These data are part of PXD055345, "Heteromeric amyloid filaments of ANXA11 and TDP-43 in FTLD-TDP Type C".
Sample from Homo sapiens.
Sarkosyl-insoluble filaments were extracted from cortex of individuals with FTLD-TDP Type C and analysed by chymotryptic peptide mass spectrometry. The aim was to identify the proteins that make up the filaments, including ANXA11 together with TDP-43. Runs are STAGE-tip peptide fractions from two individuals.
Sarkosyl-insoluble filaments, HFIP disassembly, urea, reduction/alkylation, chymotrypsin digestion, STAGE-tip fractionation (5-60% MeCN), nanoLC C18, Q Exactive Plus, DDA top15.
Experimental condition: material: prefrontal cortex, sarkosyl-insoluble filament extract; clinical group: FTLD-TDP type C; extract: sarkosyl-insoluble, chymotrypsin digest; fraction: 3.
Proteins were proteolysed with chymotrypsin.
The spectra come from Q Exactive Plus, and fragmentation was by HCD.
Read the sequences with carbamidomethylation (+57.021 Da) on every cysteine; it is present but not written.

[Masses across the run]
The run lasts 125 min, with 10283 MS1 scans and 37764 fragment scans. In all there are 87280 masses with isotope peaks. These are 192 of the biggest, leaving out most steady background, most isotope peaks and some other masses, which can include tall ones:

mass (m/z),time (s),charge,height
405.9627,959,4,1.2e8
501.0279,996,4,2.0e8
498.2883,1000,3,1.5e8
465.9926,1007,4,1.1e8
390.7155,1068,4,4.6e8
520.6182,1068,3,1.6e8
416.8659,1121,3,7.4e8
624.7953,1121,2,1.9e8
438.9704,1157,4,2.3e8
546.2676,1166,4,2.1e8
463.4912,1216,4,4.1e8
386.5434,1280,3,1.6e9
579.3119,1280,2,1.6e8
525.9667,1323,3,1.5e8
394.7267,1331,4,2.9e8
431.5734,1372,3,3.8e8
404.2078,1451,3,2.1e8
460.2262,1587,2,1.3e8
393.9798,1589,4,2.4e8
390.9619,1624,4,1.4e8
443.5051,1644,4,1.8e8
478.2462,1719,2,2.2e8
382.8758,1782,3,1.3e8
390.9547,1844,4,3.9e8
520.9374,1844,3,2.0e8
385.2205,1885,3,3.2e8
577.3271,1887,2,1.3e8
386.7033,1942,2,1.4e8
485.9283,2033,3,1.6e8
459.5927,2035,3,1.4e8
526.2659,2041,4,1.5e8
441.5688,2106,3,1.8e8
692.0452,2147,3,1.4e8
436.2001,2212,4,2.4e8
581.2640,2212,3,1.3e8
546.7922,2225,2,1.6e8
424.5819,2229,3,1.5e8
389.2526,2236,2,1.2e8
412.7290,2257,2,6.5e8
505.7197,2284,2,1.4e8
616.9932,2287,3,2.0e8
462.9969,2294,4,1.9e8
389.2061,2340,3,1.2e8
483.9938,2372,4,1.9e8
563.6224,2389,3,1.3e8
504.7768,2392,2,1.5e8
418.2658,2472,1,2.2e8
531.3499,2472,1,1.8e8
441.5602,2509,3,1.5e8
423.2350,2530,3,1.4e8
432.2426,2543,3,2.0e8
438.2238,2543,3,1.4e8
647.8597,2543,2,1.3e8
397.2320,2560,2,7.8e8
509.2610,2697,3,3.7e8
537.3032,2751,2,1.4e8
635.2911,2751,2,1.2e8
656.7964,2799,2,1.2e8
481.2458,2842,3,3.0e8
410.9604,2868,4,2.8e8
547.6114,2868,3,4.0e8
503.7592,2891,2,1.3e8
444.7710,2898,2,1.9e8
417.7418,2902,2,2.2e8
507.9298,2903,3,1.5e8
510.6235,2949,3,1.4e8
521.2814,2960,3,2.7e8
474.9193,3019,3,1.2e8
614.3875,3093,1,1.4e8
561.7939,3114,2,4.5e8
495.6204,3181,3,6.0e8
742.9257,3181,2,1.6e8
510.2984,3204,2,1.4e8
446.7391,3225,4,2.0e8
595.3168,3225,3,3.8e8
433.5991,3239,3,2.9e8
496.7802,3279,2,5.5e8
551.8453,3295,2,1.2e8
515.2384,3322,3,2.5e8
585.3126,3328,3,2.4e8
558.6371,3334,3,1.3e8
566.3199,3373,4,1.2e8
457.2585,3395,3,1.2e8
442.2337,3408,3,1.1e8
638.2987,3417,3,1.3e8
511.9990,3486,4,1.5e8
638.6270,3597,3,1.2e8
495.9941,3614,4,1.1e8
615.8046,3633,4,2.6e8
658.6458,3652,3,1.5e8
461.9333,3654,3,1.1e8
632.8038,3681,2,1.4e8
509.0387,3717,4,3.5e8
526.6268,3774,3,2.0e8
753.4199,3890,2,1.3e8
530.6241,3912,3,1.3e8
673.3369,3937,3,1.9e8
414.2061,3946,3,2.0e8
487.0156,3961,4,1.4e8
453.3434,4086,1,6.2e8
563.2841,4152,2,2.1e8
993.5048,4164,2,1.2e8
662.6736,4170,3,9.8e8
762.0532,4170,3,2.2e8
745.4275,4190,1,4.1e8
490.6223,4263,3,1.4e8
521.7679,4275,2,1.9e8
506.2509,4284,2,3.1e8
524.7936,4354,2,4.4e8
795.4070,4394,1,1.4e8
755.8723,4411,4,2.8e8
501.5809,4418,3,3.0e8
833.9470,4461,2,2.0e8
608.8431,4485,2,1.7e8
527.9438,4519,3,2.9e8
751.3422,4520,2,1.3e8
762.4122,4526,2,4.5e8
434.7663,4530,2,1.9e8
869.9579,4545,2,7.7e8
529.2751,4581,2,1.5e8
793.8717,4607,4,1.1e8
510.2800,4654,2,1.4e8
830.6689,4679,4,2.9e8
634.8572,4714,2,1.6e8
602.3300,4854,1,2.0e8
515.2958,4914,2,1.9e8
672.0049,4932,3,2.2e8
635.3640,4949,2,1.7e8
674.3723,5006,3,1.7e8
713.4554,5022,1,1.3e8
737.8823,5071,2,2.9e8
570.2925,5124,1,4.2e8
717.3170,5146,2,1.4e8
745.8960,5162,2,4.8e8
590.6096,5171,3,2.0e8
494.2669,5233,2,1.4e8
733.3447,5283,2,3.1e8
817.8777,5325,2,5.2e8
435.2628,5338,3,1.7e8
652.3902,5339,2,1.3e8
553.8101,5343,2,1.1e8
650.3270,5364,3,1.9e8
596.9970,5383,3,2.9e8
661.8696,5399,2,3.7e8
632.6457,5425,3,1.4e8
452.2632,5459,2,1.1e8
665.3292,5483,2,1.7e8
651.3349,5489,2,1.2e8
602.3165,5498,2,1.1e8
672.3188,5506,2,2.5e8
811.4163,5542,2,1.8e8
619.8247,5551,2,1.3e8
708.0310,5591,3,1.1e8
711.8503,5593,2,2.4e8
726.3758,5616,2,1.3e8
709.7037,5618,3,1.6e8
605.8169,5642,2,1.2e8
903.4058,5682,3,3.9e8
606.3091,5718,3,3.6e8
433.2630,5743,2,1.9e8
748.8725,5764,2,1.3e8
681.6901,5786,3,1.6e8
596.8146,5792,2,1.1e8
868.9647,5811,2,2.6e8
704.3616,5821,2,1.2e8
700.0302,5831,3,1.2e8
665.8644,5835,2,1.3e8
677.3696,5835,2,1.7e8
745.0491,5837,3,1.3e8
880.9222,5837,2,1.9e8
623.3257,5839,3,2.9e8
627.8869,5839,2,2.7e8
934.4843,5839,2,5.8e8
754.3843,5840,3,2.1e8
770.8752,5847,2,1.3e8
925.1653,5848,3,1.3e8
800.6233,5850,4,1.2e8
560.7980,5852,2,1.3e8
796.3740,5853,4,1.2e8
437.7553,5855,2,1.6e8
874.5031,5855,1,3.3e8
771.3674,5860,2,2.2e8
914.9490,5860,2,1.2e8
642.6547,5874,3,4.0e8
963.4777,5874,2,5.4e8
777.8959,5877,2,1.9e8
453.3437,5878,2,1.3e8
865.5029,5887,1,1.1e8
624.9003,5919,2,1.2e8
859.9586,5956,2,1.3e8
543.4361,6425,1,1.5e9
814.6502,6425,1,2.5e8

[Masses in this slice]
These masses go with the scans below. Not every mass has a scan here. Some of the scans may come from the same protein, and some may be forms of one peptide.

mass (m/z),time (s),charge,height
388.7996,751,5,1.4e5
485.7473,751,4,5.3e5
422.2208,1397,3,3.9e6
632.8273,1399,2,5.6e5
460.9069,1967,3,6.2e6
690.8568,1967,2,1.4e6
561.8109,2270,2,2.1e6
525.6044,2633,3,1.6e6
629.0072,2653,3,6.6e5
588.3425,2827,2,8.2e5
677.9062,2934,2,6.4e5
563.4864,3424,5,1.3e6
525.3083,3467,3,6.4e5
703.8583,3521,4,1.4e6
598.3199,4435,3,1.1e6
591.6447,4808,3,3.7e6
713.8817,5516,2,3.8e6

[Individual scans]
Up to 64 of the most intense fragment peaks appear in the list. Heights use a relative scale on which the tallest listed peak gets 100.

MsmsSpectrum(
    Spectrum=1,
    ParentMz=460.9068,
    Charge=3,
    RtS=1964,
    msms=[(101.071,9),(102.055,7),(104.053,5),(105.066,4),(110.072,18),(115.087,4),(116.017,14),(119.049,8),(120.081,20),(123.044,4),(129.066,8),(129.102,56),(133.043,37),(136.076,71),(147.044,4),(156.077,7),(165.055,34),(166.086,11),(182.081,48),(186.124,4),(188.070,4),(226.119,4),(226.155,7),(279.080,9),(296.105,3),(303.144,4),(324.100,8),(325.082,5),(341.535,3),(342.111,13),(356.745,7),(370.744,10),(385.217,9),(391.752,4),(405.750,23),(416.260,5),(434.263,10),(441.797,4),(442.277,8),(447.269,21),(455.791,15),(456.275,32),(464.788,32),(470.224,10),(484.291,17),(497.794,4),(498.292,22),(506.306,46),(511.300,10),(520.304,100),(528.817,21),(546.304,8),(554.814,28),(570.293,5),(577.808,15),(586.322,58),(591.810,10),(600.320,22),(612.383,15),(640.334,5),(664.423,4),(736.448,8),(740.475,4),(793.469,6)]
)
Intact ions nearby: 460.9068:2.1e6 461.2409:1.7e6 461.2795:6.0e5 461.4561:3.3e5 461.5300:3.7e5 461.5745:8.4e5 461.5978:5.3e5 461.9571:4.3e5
Assignments:
182.08,y(1)
342.11,y(2)
405.75,b(7)²⁺
456.28,b(8)²⁺
520.30,b(9)²⁺
600.32,b(10)²⁺
324.10,y(2)-H2O
664.42,b(6)-NH3
793.47,b(7)-NH3
447.27,b(8)-H2O²⁺
511.30,b(9)-H2O²⁺
591.81,b(10)-NH3²⁺
101.07,immonium Q
102.06,immonium E
133.04,immonium C(cam)
136.08,immonium Y
Proposed peptide: LRARAIETQCY (prob. 0.90)
Protein: Deaminated glutathione amidase (NIT1, Q86X76)

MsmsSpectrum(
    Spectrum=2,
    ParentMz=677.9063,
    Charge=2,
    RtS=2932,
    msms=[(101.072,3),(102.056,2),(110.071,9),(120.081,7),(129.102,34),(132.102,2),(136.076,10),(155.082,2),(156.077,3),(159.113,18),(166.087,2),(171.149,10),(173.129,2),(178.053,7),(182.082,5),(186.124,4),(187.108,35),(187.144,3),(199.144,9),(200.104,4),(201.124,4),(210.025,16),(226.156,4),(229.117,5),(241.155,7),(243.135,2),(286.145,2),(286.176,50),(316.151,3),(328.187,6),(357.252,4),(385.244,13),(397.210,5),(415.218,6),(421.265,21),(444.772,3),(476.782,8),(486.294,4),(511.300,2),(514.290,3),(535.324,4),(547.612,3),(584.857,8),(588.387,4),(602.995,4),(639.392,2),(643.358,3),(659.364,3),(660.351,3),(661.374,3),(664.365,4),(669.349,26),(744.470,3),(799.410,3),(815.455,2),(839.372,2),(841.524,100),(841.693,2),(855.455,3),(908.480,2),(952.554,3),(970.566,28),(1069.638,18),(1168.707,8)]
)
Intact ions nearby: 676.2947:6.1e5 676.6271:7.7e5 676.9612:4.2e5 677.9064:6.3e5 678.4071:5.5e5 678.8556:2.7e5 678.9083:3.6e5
Assignments:
132.10,y(1)
588.39,y(5)
744.47,y(7)
841.52,y(8)
421.27,y(8)²⁺
970.57,y(9)
1069.64,y(10)
535.32,y(10)²⁺
1168.71,y(11)
584.86,y(11)²⁺
187.11,b(2)
286.18,b(3)
385.24,b(4)
514.29,b(5)
952.55,y(9)-H2O
476.78,y(9)-H2O²⁺
159.11,a(2)
357.25,a(4)
486.29,a(5)
155.08,internal-PG
171.15,internal-VV-CO
173.13,internal-VT-CO
199.14,internal-VV
201.12,internal-VT
229.12,internal-VE
328.19,internal-VVE
511.30,internal-PGVTR
639.39,internal-PGVTRK
102.06,immonium E
Proposed peptide: SVVVEPGVTRKAL (prob. 0.99)
Protein: Probable D-lactate dehydrogenase, mitochondrial (LDHD, Q86WU2)

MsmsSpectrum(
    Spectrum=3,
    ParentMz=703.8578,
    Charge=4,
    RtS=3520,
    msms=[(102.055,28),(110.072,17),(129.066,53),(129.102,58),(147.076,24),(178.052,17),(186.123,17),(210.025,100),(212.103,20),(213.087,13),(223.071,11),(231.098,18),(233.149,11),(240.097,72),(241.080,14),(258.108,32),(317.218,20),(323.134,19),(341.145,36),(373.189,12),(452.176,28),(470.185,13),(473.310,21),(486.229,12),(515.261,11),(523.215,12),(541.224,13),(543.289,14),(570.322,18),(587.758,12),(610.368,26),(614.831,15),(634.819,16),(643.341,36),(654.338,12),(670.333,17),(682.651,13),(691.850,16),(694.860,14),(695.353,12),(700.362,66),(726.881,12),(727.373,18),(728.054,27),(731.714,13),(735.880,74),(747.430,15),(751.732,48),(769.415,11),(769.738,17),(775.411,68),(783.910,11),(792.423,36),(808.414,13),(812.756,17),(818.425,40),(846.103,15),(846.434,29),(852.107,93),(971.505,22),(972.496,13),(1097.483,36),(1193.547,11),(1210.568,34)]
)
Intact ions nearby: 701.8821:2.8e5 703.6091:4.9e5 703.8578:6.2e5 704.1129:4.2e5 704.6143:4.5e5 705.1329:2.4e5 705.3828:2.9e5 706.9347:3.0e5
Assignments:
317.22,y(3)
473.31,y(5)
610.37,y(6)
747.43,y(7)
614.83,y(12)²⁺
643.34,y(13)²⁺
700.36,y(14)²⁺
735.88,y(15)²⁺
792.42,y(16)²⁺
728.05,y(21)³⁺
751.73,y(22)³⁺
775.41,y(23)³⁺
818.43,y(24)³⁺
852.11,y(25)³⁺
258.11,b(2)
691.85,y(14)-NH3²⁺
726.88,y(15)-H2O²⁺
727.37,y(15)-NH3²⁺
783.91,y(16)-NH3²⁺
240.10,b(2)-H2O
241.08,b(2)-NH3
341.15,b(3)-H2O
470.19,b(4)-H2O
541.22,b(5)-H2O
1097.48,b(10)-H2O
1210.57,b(11)-H2O
102.06,a(1)
186.12,internal-GK
213.09,internal-TE-H2O
231.10,internal-TE
486.23,internal-AREE
110.07,immonium H
Proposed peptide: EQTEAAAREEILANGGSLSHHHGVGKL isolated at M+1 (prob. 0.99)
Protein: Alkyldihydroxyacetonephosphate synthase, peroxisomal (AGPS, O00116)

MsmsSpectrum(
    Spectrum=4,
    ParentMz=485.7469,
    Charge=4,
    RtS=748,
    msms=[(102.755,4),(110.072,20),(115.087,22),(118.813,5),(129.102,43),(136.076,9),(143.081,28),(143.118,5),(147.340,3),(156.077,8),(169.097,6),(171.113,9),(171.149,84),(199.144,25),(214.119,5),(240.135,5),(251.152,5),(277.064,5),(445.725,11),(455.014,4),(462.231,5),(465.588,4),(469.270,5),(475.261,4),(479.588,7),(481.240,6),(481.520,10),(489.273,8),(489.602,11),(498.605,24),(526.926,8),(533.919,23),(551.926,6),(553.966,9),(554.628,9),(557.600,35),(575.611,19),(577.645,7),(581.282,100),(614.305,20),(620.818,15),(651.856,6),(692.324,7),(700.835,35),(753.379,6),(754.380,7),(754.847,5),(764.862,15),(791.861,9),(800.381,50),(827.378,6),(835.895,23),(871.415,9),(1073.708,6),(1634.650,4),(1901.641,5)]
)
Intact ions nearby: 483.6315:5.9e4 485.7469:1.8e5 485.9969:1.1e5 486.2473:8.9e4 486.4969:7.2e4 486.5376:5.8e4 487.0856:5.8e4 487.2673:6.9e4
Assignments:
753.38,y(6)
445.73,y(7)²⁺
620.82,y(10)²⁺
700.84,y(11)²⁺
764.86,y(12)²⁺
800.38,y(13)²⁺
533.92,y(13)³⁺
835.90,y(14)²⁺
557.60,y(14)³⁺
871.42,y(15)²⁺
581.28,y(15)³⁺
614.31,y(16)³⁺
199.14,b(2)
692.32,y(11)-NH3²⁺
791.86,y(13)-NH3²⁺
827.38,y(14)-NH3²⁺
171.15,a(2)
481.24,p-H2O⁴⁺
115.09,internal-AA-CO
143.08,internal-AA
143.12,internal-VA-CO
171.11,internal-VA
214.12,internal-AAA
110.07,immonium H
136.08,immonium Y
Proposed peptide: VVAAAQCGRHHEKRASY (prob. 0.99)
Protein: Deaminated glutathione amidase (NIT1, Q86X76)

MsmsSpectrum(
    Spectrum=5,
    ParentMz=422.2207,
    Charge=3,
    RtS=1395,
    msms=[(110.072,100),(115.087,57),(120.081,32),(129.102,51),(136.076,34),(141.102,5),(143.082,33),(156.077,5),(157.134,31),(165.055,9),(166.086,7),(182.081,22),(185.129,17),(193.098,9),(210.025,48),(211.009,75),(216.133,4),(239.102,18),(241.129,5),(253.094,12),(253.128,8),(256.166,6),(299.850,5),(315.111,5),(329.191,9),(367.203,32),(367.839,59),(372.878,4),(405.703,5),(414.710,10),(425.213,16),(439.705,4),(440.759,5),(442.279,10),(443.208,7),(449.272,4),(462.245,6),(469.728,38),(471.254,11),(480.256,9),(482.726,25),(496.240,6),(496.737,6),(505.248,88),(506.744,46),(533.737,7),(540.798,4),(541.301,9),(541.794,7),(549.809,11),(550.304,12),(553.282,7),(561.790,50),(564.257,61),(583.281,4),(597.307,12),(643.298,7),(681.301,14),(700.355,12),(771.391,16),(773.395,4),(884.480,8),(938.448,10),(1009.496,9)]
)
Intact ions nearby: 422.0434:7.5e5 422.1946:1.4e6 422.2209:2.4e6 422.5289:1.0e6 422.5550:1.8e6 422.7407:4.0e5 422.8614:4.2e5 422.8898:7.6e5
Assignments:
182.08,y(1)
239.10,y(2)
681.30,y(6)
938.45,y(8)
469.73,y(8)²⁺
1009.50,y(9)
505.25,y(9)²⁺
561.79,y(10)²⁺
597.31,y(11)²⁺
143.08,b(2)
256.17,b(3)
496.24,y(9)-H2O²⁺
496.74,y(9)-NH3²⁺
553.28,y(10)-NH3²⁺
115.09,a(2)
315.11,internal-PGC
329.19,internal-ATR
442.28,internal-LATR
443.21,internal-PGCK
136.08,immonium Y
Proposed peptide: AALATRPGCKGY (prob. 0.99)
Protein: Probable D-lactate dehydrogenase, mitochondrial (LDHD, Q86WU2)

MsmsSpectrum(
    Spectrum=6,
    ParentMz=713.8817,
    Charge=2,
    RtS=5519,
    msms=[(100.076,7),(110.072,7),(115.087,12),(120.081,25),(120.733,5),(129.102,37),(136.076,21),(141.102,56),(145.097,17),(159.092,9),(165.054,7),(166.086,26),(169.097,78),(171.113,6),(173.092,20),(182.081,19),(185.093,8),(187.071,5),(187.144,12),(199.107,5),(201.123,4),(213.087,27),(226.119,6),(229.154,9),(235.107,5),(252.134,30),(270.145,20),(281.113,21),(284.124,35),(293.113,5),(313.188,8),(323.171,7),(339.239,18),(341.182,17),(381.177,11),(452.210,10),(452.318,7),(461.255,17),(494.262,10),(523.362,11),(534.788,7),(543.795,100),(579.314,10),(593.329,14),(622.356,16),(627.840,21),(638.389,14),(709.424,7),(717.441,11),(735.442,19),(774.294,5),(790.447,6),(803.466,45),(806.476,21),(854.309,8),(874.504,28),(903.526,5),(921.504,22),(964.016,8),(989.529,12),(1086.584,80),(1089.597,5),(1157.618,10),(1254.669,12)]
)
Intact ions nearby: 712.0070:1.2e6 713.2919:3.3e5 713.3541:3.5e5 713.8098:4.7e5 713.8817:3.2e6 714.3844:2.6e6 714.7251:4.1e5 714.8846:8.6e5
Assignments:
166.09,y(1)
281.11,y(2)
593.33,y(5)
803.47,y(7)
874.50,y(8)
989.53,y(9)
1086.58,y(10)
543.80,y(10)²⁺
1157.62,y(11)
579.31,y(11)²⁺
1254.67,y(12)
627.84,y(12)²⁺
173.09,b(2)
270.15,b(3)
341.18,b(4)
534.79,y(10)-H2O²⁺
252.13,b(3)-H2O
323.17,b(4)-H2O
145.10,a(2)
313.19,a(4)
141.10,internal-PA-CO
169.10,internal-PA
171.11,internal-TP-CO
185.09,internal-PD-CO
187.07,internal-DA
199.11,internal-TP
213.09,internal-PD
284.12,internal-APD
339.24,internal-PLK
381.18,internal-PAPD
494.26,internal-PDAPL
523.36,internal-PLKIA
622.36,internal-PDAPLK
638.39,internal-PLKIAD
120.08,immonium F
Proposed peptide: ATPAPDAPLKIADF (prob. 0.99)
Protein: Calcium/calmodulin-dependent protein kinase type IV (CAMK4, Q16566)

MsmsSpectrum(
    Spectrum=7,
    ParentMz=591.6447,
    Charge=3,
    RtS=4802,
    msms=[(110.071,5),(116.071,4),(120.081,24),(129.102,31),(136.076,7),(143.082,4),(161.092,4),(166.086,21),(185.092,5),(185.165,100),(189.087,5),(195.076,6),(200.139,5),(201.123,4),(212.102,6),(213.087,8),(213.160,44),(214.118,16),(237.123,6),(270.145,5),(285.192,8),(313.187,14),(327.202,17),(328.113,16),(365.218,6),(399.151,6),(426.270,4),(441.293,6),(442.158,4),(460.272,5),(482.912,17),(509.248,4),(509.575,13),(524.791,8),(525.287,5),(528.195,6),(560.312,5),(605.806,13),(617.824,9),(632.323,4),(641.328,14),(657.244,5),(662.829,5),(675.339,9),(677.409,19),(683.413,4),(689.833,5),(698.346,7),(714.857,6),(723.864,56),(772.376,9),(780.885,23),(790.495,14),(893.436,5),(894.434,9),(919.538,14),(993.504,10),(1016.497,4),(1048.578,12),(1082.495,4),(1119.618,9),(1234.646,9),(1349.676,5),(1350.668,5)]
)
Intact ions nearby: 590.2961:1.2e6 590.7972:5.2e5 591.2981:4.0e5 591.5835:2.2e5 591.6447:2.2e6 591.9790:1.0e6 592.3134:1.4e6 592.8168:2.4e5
Assignments:
166.09,y(1)
237.12,y(2)
365.22,y(3)
677.41,y(6)
790.50,y(7)
919.54,y(8)
460.27,y(8)²⁺
1048.58,y(9)
524.79,y(9)²⁺
1119.62,y(10)
560.31,y(10)²⁺
1234.65,y(11)
617.82,y(11)²⁺
1349.68,y(12)
675.34,y(12)²⁺
723.86,y(13)²⁺
482.91,y(13)³⁺
780.89,y(14)²⁺
213.16,b(2)
327.20,b(3)
714.86,y(13)-H2O²⁺
772.38,y(14)-NH3²⁺
185.17,a(2)
185.09,internal-PD-CO
200.14,internal-KA
212.10,internal-NP
213.09,internal-PD
214.12,internal-VN
328.11,internal-PDD
399.15,internal-PDDA
441.29,internal-GRVK
442.16,internal-NPDD
528.20,internal-PDDAE
120.08,immonium F
1350.67,y(12) isotope
Proposed peptide: LVNPDDAEELGRVKAF (prob. 0.99)
Protein: Probable D-lactate dehydrogenase, mitochondrial (LDHD, Q86WU2)

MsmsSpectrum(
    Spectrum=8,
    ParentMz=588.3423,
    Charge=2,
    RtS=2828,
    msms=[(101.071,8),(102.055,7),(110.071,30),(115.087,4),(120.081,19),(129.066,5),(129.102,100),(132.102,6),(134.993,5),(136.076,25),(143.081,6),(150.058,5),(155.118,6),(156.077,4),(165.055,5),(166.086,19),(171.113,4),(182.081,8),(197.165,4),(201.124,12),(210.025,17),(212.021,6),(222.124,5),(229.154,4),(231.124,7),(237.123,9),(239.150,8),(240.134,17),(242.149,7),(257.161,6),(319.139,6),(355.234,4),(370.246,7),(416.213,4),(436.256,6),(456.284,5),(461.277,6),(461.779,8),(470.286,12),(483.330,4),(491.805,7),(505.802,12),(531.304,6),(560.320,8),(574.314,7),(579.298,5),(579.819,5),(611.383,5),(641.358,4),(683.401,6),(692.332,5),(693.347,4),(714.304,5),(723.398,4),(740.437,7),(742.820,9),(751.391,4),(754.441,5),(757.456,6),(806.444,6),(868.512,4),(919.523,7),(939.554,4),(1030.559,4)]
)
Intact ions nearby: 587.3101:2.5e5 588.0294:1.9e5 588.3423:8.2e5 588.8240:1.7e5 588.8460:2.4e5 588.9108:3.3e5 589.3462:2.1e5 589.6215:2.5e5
Assignments:
166.09,y(1)
237.12,y(2)
436.26,y(4)
693.35,y(6)
806.44,y(7)
919.52,y(8)
257.16,b(2)
370.25,b(3)
483.33,b(4)
611.38,b(5)
740.44,b(6)
868.51,b(7)
939.55,b(8)
470.29,b(8)²⁺
505.80,b(9)²⁺
1030.56,y(9)-NH3
239.15,b(2)-H2O
240.13,b(2)-NH3
723.40,b(6)-NH3
461.28,b(8)-H2O²⁺
461.78,b(8)-NH3²⁺
579.82,p-NH3²⁺
355.23,internal-QLL
101.07,immonium Q
102.06,immonium E
120.08,immonium F
Proposed peptide: KQLLQEKAAF (prob. 0.99)
Protein: Ephexin-1 (NGEF, Q8N5V2)

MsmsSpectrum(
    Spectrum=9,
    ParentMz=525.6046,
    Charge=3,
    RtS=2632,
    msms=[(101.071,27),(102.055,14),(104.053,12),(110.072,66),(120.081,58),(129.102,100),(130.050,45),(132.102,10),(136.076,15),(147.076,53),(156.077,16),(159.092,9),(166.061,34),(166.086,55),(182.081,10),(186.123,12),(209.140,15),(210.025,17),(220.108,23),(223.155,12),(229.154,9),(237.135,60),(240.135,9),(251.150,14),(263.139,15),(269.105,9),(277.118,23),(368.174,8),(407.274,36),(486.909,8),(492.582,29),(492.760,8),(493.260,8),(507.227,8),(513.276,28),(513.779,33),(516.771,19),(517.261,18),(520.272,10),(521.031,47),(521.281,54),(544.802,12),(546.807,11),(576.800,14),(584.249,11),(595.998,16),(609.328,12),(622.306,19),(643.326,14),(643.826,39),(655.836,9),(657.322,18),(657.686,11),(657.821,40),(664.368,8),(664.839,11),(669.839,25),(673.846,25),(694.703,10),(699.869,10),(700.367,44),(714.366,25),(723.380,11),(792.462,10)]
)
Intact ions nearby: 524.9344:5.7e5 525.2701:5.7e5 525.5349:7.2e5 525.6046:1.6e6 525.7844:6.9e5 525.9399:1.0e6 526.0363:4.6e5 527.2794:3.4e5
Assignments:
166.09,y(1)
664.37,y(5)
792.46,y(6)
546.81,y(9)²⁺
669.84,y(11)²⁺
492.58,y(12)³⁺
237.14,b(2)
368.17,b(3)
584.25,b(5)
520.27,b(9)²⁺
277.12,y(2)-H2O
209.14,a(2)
101.07,immonium Q
102.06,immonium E
104.05,immonium M
110.07,immonium H
120.08,immonium F
Proposed peptide: VHMDTAQKKLQEF (prob. 0.99)
Protein: Calcium/calmodulin-dependent protein kinase type IV (CAMK4, Q16566)

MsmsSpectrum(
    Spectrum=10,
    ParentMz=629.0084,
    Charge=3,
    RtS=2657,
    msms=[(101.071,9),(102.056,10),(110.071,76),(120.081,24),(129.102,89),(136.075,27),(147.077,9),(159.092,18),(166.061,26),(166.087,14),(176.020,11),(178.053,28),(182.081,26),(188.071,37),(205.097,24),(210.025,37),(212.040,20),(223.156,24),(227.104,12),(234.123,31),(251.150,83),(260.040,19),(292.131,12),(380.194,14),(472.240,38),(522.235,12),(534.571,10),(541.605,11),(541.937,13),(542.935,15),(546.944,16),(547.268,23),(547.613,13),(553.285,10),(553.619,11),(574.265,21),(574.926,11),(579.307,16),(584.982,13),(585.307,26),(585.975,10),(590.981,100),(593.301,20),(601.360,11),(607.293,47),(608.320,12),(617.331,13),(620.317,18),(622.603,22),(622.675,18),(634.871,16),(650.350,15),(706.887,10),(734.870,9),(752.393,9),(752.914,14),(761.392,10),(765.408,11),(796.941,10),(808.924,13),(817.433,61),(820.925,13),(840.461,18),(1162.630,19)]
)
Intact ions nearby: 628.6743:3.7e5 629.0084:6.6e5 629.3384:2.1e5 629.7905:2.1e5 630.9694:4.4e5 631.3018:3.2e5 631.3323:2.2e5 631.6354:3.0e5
Assignments:
472.24,y(4)
752.91,y(13)²⁺
817.43,y(14)²⁺
590.98,y(15)³⁺
251.15,b(2)
380.19,b(3)
706.89,b(12)²⁺
808.92,y(14)-NH3²⁺
223.16,a(2)
622.68,p-H2O³⁺
102.06,immonium E
110.07,immonium H
Proposed peptide: LHENGIVHRDLKPENL isolated at M+1 (prob. 0.60); else none of these (prob. 0.40)
Protein: Calcium/calmodulin-dependent protein kinase type IV (CAMK4, Q16566) (or a close relative), if the peptide is right

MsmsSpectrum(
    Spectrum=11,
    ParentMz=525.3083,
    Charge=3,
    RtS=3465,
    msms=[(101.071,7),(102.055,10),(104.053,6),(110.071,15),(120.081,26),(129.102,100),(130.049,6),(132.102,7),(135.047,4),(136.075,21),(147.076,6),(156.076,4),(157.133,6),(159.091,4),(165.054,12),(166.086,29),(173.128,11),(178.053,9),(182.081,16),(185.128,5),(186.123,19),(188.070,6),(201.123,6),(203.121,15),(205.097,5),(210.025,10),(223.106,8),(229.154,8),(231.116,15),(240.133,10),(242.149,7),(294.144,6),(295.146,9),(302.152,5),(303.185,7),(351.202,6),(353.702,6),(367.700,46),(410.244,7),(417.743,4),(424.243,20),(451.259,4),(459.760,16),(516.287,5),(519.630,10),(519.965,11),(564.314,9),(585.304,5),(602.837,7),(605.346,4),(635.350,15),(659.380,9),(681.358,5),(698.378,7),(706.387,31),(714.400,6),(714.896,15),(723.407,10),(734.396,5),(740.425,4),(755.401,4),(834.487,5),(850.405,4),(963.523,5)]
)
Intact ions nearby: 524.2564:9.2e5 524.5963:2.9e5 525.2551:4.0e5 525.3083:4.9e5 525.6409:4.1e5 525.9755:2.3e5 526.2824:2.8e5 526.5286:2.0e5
Relative to scan 8, the neutral mass is about 398.23 Da heavier. Shared peaks include scan 8's b(6). Moved by the same mass: scan 8's y(1) to 564.31 (y(4) here), y(2) to 635.35 (y(5) here), y(4) to 834.49 (y(7) here).
Assignments:
132.10,y(1)
564.31,y(4)
635.35,y(5)
706.39,y(6)
834.49,y(7)
417.74,y(7)²⁺
963.52,y(8)
602.84,y(10)²⁺
659.38,y(11)²⁺
723.41,y(12)²⁺
740.43,b(6)
714.40,y(12)-H2O²⁺
714.90,y(12)-NH3²⁺
240.13,b(2)-NH3
120.08,b(2)-H2O²⁺
519.63,p-NH3³⁺
101.07,immonium Q
102.06,immonium E
519.97,p-NH3³⁺ isotope
Proposed peptide: KQLLQEKAAFREL (prob. 0.99)
Protein: Ephexin-1 (NGEF, Q8N5V2)

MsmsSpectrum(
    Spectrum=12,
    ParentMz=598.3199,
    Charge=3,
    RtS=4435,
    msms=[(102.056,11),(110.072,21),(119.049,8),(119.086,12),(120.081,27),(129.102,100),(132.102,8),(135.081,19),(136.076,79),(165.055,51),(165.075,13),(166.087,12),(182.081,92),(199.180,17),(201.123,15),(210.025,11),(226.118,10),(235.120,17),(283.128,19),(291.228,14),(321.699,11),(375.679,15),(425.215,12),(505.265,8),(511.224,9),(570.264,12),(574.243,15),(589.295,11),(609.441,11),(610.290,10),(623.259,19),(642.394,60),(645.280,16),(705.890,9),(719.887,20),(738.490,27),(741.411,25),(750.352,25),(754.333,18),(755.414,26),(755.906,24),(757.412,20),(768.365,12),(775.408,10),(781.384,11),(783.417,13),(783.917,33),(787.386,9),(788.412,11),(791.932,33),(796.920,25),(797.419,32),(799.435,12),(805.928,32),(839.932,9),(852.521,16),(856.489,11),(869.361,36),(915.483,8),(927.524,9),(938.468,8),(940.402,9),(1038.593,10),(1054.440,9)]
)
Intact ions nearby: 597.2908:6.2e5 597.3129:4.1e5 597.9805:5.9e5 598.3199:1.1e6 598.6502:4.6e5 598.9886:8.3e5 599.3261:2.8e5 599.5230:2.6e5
Assignments:
182.08,y(1)
283.13,y(2)
754.33,y(6)
869.36,y(7)
940.40,y(8)
1054.44,y(9)
839.93,y(14)²⁺
609.44,b(5)
738.49,b(6)
852.52,b(7)
1038.59,b(9)
719.89,b(12)²⁺
755.41,b(13)²⁺
805.93,b(14)²⁺
796.92,b(14)-H2O²⁺
797.42,b(14)-NH3²⁺
199.18,a(2)
102.06,immonium E
136.08,immonium Y
Proposed peptide: ILRLLENADDREATY isolated at M+1 (prob. 0.90)
Protein: Ephexin-1 (NGEF, Q8N5V2)

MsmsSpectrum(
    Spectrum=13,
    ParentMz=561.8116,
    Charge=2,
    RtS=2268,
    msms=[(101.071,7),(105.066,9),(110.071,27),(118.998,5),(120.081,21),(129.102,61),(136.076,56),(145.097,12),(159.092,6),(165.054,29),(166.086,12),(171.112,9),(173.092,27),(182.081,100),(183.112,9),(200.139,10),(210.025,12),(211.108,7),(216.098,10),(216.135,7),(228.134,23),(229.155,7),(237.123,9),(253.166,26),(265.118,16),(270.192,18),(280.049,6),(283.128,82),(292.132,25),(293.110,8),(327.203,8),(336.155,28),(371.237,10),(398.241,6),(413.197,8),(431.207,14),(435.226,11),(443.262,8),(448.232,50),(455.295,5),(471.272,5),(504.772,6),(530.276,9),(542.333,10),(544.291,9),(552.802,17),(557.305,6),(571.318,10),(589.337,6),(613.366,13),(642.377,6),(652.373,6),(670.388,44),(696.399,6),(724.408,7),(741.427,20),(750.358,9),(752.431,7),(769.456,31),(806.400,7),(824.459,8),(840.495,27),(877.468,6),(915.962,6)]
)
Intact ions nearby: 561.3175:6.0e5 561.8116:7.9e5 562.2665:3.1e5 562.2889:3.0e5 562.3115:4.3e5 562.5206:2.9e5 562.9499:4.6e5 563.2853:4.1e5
Assignments:
182.08,y(1)
283.13,y(2)
228.13,b(2)
443.26,b(4)
571.32,b(6)
670.39,b(7)
769.46,b(8)
840.50,b(9)
471.27,b(10)²⁺
265.12,y(2)-H2O
336.16,y(3)-H2O
435.23,y(4)-H2O
211.11,b(2)-NH3
652.37,b(7)-H2O
752.43,b(8)-NH3
200.14,a(2)
552.80,p-H2O²⁺
145.10,internal-AT-CO
171.11,internal-AV
173.09,internal-AT
216.14,internal-SK
327.20,internal-GAVV
136.08,immonium Y
Proposed peptide: LNSKGAVVATY (prob. 0.99)
Protein: Deaminated glutathione amidase (NIT1, Q86X76)

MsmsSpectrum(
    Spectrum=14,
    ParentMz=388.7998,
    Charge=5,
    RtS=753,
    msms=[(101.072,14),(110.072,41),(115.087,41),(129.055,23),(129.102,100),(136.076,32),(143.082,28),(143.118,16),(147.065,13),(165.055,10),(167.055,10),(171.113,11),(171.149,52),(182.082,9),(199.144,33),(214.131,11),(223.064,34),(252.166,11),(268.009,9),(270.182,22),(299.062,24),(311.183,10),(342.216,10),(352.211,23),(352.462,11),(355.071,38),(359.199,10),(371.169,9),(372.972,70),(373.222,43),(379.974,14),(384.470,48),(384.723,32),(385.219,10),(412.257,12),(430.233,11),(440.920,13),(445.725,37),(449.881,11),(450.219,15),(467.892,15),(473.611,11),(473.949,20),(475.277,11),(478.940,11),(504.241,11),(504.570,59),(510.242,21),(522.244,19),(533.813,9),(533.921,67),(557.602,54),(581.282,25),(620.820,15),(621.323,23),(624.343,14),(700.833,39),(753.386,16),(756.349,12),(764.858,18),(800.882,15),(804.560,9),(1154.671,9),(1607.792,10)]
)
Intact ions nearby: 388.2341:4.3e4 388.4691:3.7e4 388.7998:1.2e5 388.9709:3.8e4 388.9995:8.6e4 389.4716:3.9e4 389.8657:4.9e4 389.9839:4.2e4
The same neutral mass as scan 4, at another charge and at about the same time. Recurring here: scan 4's y(6), y(7)²⁺, y(10)²⁺, y(11)²⁺, y(12)²⁺, y(13)³⁺, y(14)³⁺ and y(15)³⁺.
Assignments:
182.08,y(1)
624.34,y(5)
753.39,y(6)
445.73,y(7)²⁺
620.82,y(10)²⁺
700.83,y(11)²⁺
764.86,y(12)²⁺
510.24,y(12)³⁺
533.92,y(13)³⁺
557.60,y(14)³⁺
581.28,y(15)³⁺
199.14,b(2)
270.18,b(3)
412.26,b(5)
756.35,y(12)-NH3²⁺
252.17,b(3)-H2O
171.15,a(2)
101.07,immonium Q
110.07,immonium H
136.08,immonium Y
621.32,y(10)²⁺ isotope
Proposed peptide: VVAAAQCGRHHEKRASY (prob. 0.99)
Protein: Deaminated glutathione amidase (NIT1, Q86X76)

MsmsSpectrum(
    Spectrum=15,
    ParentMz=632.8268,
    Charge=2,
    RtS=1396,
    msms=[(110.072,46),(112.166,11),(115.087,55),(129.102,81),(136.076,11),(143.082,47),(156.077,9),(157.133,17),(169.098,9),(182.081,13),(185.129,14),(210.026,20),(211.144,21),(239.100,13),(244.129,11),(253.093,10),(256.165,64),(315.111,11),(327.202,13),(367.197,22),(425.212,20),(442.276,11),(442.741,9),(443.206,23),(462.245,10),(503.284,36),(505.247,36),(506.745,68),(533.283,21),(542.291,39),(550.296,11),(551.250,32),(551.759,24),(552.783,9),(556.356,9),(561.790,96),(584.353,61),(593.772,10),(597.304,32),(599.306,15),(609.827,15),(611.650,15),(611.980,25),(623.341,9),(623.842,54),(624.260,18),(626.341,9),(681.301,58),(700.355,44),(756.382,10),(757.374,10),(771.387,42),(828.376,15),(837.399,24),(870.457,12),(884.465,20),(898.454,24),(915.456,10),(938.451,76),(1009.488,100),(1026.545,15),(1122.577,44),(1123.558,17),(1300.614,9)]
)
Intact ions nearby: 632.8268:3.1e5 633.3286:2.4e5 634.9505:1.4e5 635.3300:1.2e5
The same neutral mass as scan 5, in a different charge state and at about the same time. The peaks in common include that scan's y(1), y(2), y(6), y(8), y(9), y(9)²⁺, y(10)²⁺ and y(11)²⁺.
Assignments:
182.08,y(1)
239.10,y(2)
367.20,y(3)
681.30,y(6)
837.40,y(7)
938.45,y(8)
1009.49,y(9)
505.25,y(9)²⁺
1122.58,y(10)
561.79,y(10)²⁺
597.30,y(11)²⁺
143.08,b(2)
256.17,b(3)
327.20,b(4)
584.35,b(6)
898.45,b(9)
1026.55,b(10)
542.29,b(11)²⁺
552.78,y(10)-H2O²⁺
533.28,b(11)-H2O²⁺
115.09,a(2)
556.36,a(6)
870.46,a(9)
157.13,internal-AL-CO
185.13,internal-AL
315.11,internal-PGC
442.28,internal-LATR
443.21,internal-PGCK
136.08,immonium Y
Proposed peptide: AALATRPGCKGY (prob. 0.99)
Protein: Probable D-lactate dehydrogenase, mitochondrial (LDHD, Q86WU2)

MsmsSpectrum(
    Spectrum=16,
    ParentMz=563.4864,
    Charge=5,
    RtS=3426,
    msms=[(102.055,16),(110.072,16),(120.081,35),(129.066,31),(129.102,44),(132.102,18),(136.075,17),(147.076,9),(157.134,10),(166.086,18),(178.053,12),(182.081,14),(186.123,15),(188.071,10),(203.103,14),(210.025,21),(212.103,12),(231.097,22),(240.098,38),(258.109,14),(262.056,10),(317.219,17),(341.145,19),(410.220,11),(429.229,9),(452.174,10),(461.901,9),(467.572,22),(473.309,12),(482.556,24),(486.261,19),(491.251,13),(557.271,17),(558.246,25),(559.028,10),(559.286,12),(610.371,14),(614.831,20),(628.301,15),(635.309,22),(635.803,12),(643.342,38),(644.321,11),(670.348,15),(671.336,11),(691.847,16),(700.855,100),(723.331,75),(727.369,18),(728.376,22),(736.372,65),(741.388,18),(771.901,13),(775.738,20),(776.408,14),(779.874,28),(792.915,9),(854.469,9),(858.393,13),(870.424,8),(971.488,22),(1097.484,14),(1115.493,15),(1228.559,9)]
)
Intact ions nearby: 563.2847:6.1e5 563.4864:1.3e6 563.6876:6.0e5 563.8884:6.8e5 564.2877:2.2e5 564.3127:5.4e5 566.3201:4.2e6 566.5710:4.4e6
Assignments:
132.10,y(1)
317.22,y(3)
473.31,y(5)
610.37,y(6)
486.26,y(9)²⁺
614.83,y(12)²⁺
410.22,y(12)³⁺
643.34,y(13)²⁺
429.23,y(13)³⁺
700.86,y(14)²⁺
467.57,y(14)³⁺
736.37,y(15)²⁺
491.25,y(15)³⁺
792.92,y(16)²⁺
728.38,y(21)³⁺
775.74,y(23)³⁺
258.11,b(2)
1115.49,b(10)
558.25,b(10)²⁺
671.34,b(12)²⁺
691.85,y(14)-H2O²⁺
727.37,y(15)-H2O²⁺
240.10,b(2)-H2O
341.15,b(3)-H2O
1097.48,b(10)-H2O
102.06,a(1)
186.12,internal-GK
203.10,internal-TE-CO
231.10,internal-TE
110.07,immonium H
Proposed peptide: EQTEAAAREEILAN(+0.98)GGSLSHHHGVGKL isolated at M+1 (prob. 0.90)
Protein: Alkyldihydroxyacetonephosphate synthase, peroxisomal (AGPS, O00116)

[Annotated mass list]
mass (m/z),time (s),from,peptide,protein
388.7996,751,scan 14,VVAAAQCGRHHEKRASY,NIT1
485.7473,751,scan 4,VVAAAQCGRHHEKRASY,NIT1
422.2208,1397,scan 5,AALATRPGCKGY,LDHD
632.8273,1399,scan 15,AALATRPGCKGY,LDHD
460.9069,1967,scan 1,LRARAIETQCY,NIT1
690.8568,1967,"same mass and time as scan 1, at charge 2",LRARAIETQCY,NIT1
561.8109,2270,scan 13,LNSKGAVVATY,NIT1
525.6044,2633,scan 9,VHMDTAQKKLQEF,CAMK4
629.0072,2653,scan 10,LHENGIVHRDLKPENL isolated at M+1 (uncertain),"CAMK4 (or a close relative), if the peptide is right"
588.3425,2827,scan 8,KQLLQEKAAF,NGEF
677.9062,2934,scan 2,SVVVEPGVTRKAL,LDHD
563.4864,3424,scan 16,EQTEAAAREEILAN(+0.98)GGSLSHHHGVGKL isolated at M+1,AGPS
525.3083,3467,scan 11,KQLLQEKAAFREL,NGEF
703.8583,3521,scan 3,EQTEAAAREEILANGGSLSHHHGVGKL isolated at M+1,AGPS
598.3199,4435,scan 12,ILRLLENADDREATY isolated at M+1,NGEF
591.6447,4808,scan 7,LVNPDDAEELGRVKAF,LDHD
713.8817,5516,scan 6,ATPAPDAPLKIADF,CAMK4

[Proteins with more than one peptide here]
- Scans 1, 4, 13 and 14: 3 peptides of Deaminated glutathione amidase (NIT1, Q86X76). These scans cover residues 149-159 and 242-269 of its 327 residues.
- Scans 2, 5, 7 and 15: 3 peptides of Probable D-lactate dehydrogenase, mitochondrial (LDHD, Q86WU2). These scans cover residues 131-143, 376-387 and 432-447 of its 507 residues.
- Scans 6 and 9: 2 peptides of Calcium/calmodulin-dependent protein kinase type IV (CAMK4, Q16566). These scans cover residues 173-186 and 308-320 of its 473 residues. Scan 10 may belong here too.
- Scans 8, 11 and 12: 3 peptides of Ephexin-1 (NGEF, Q8N5V2). These scans cover residues 378-390 and 565-579 of its 710 residues.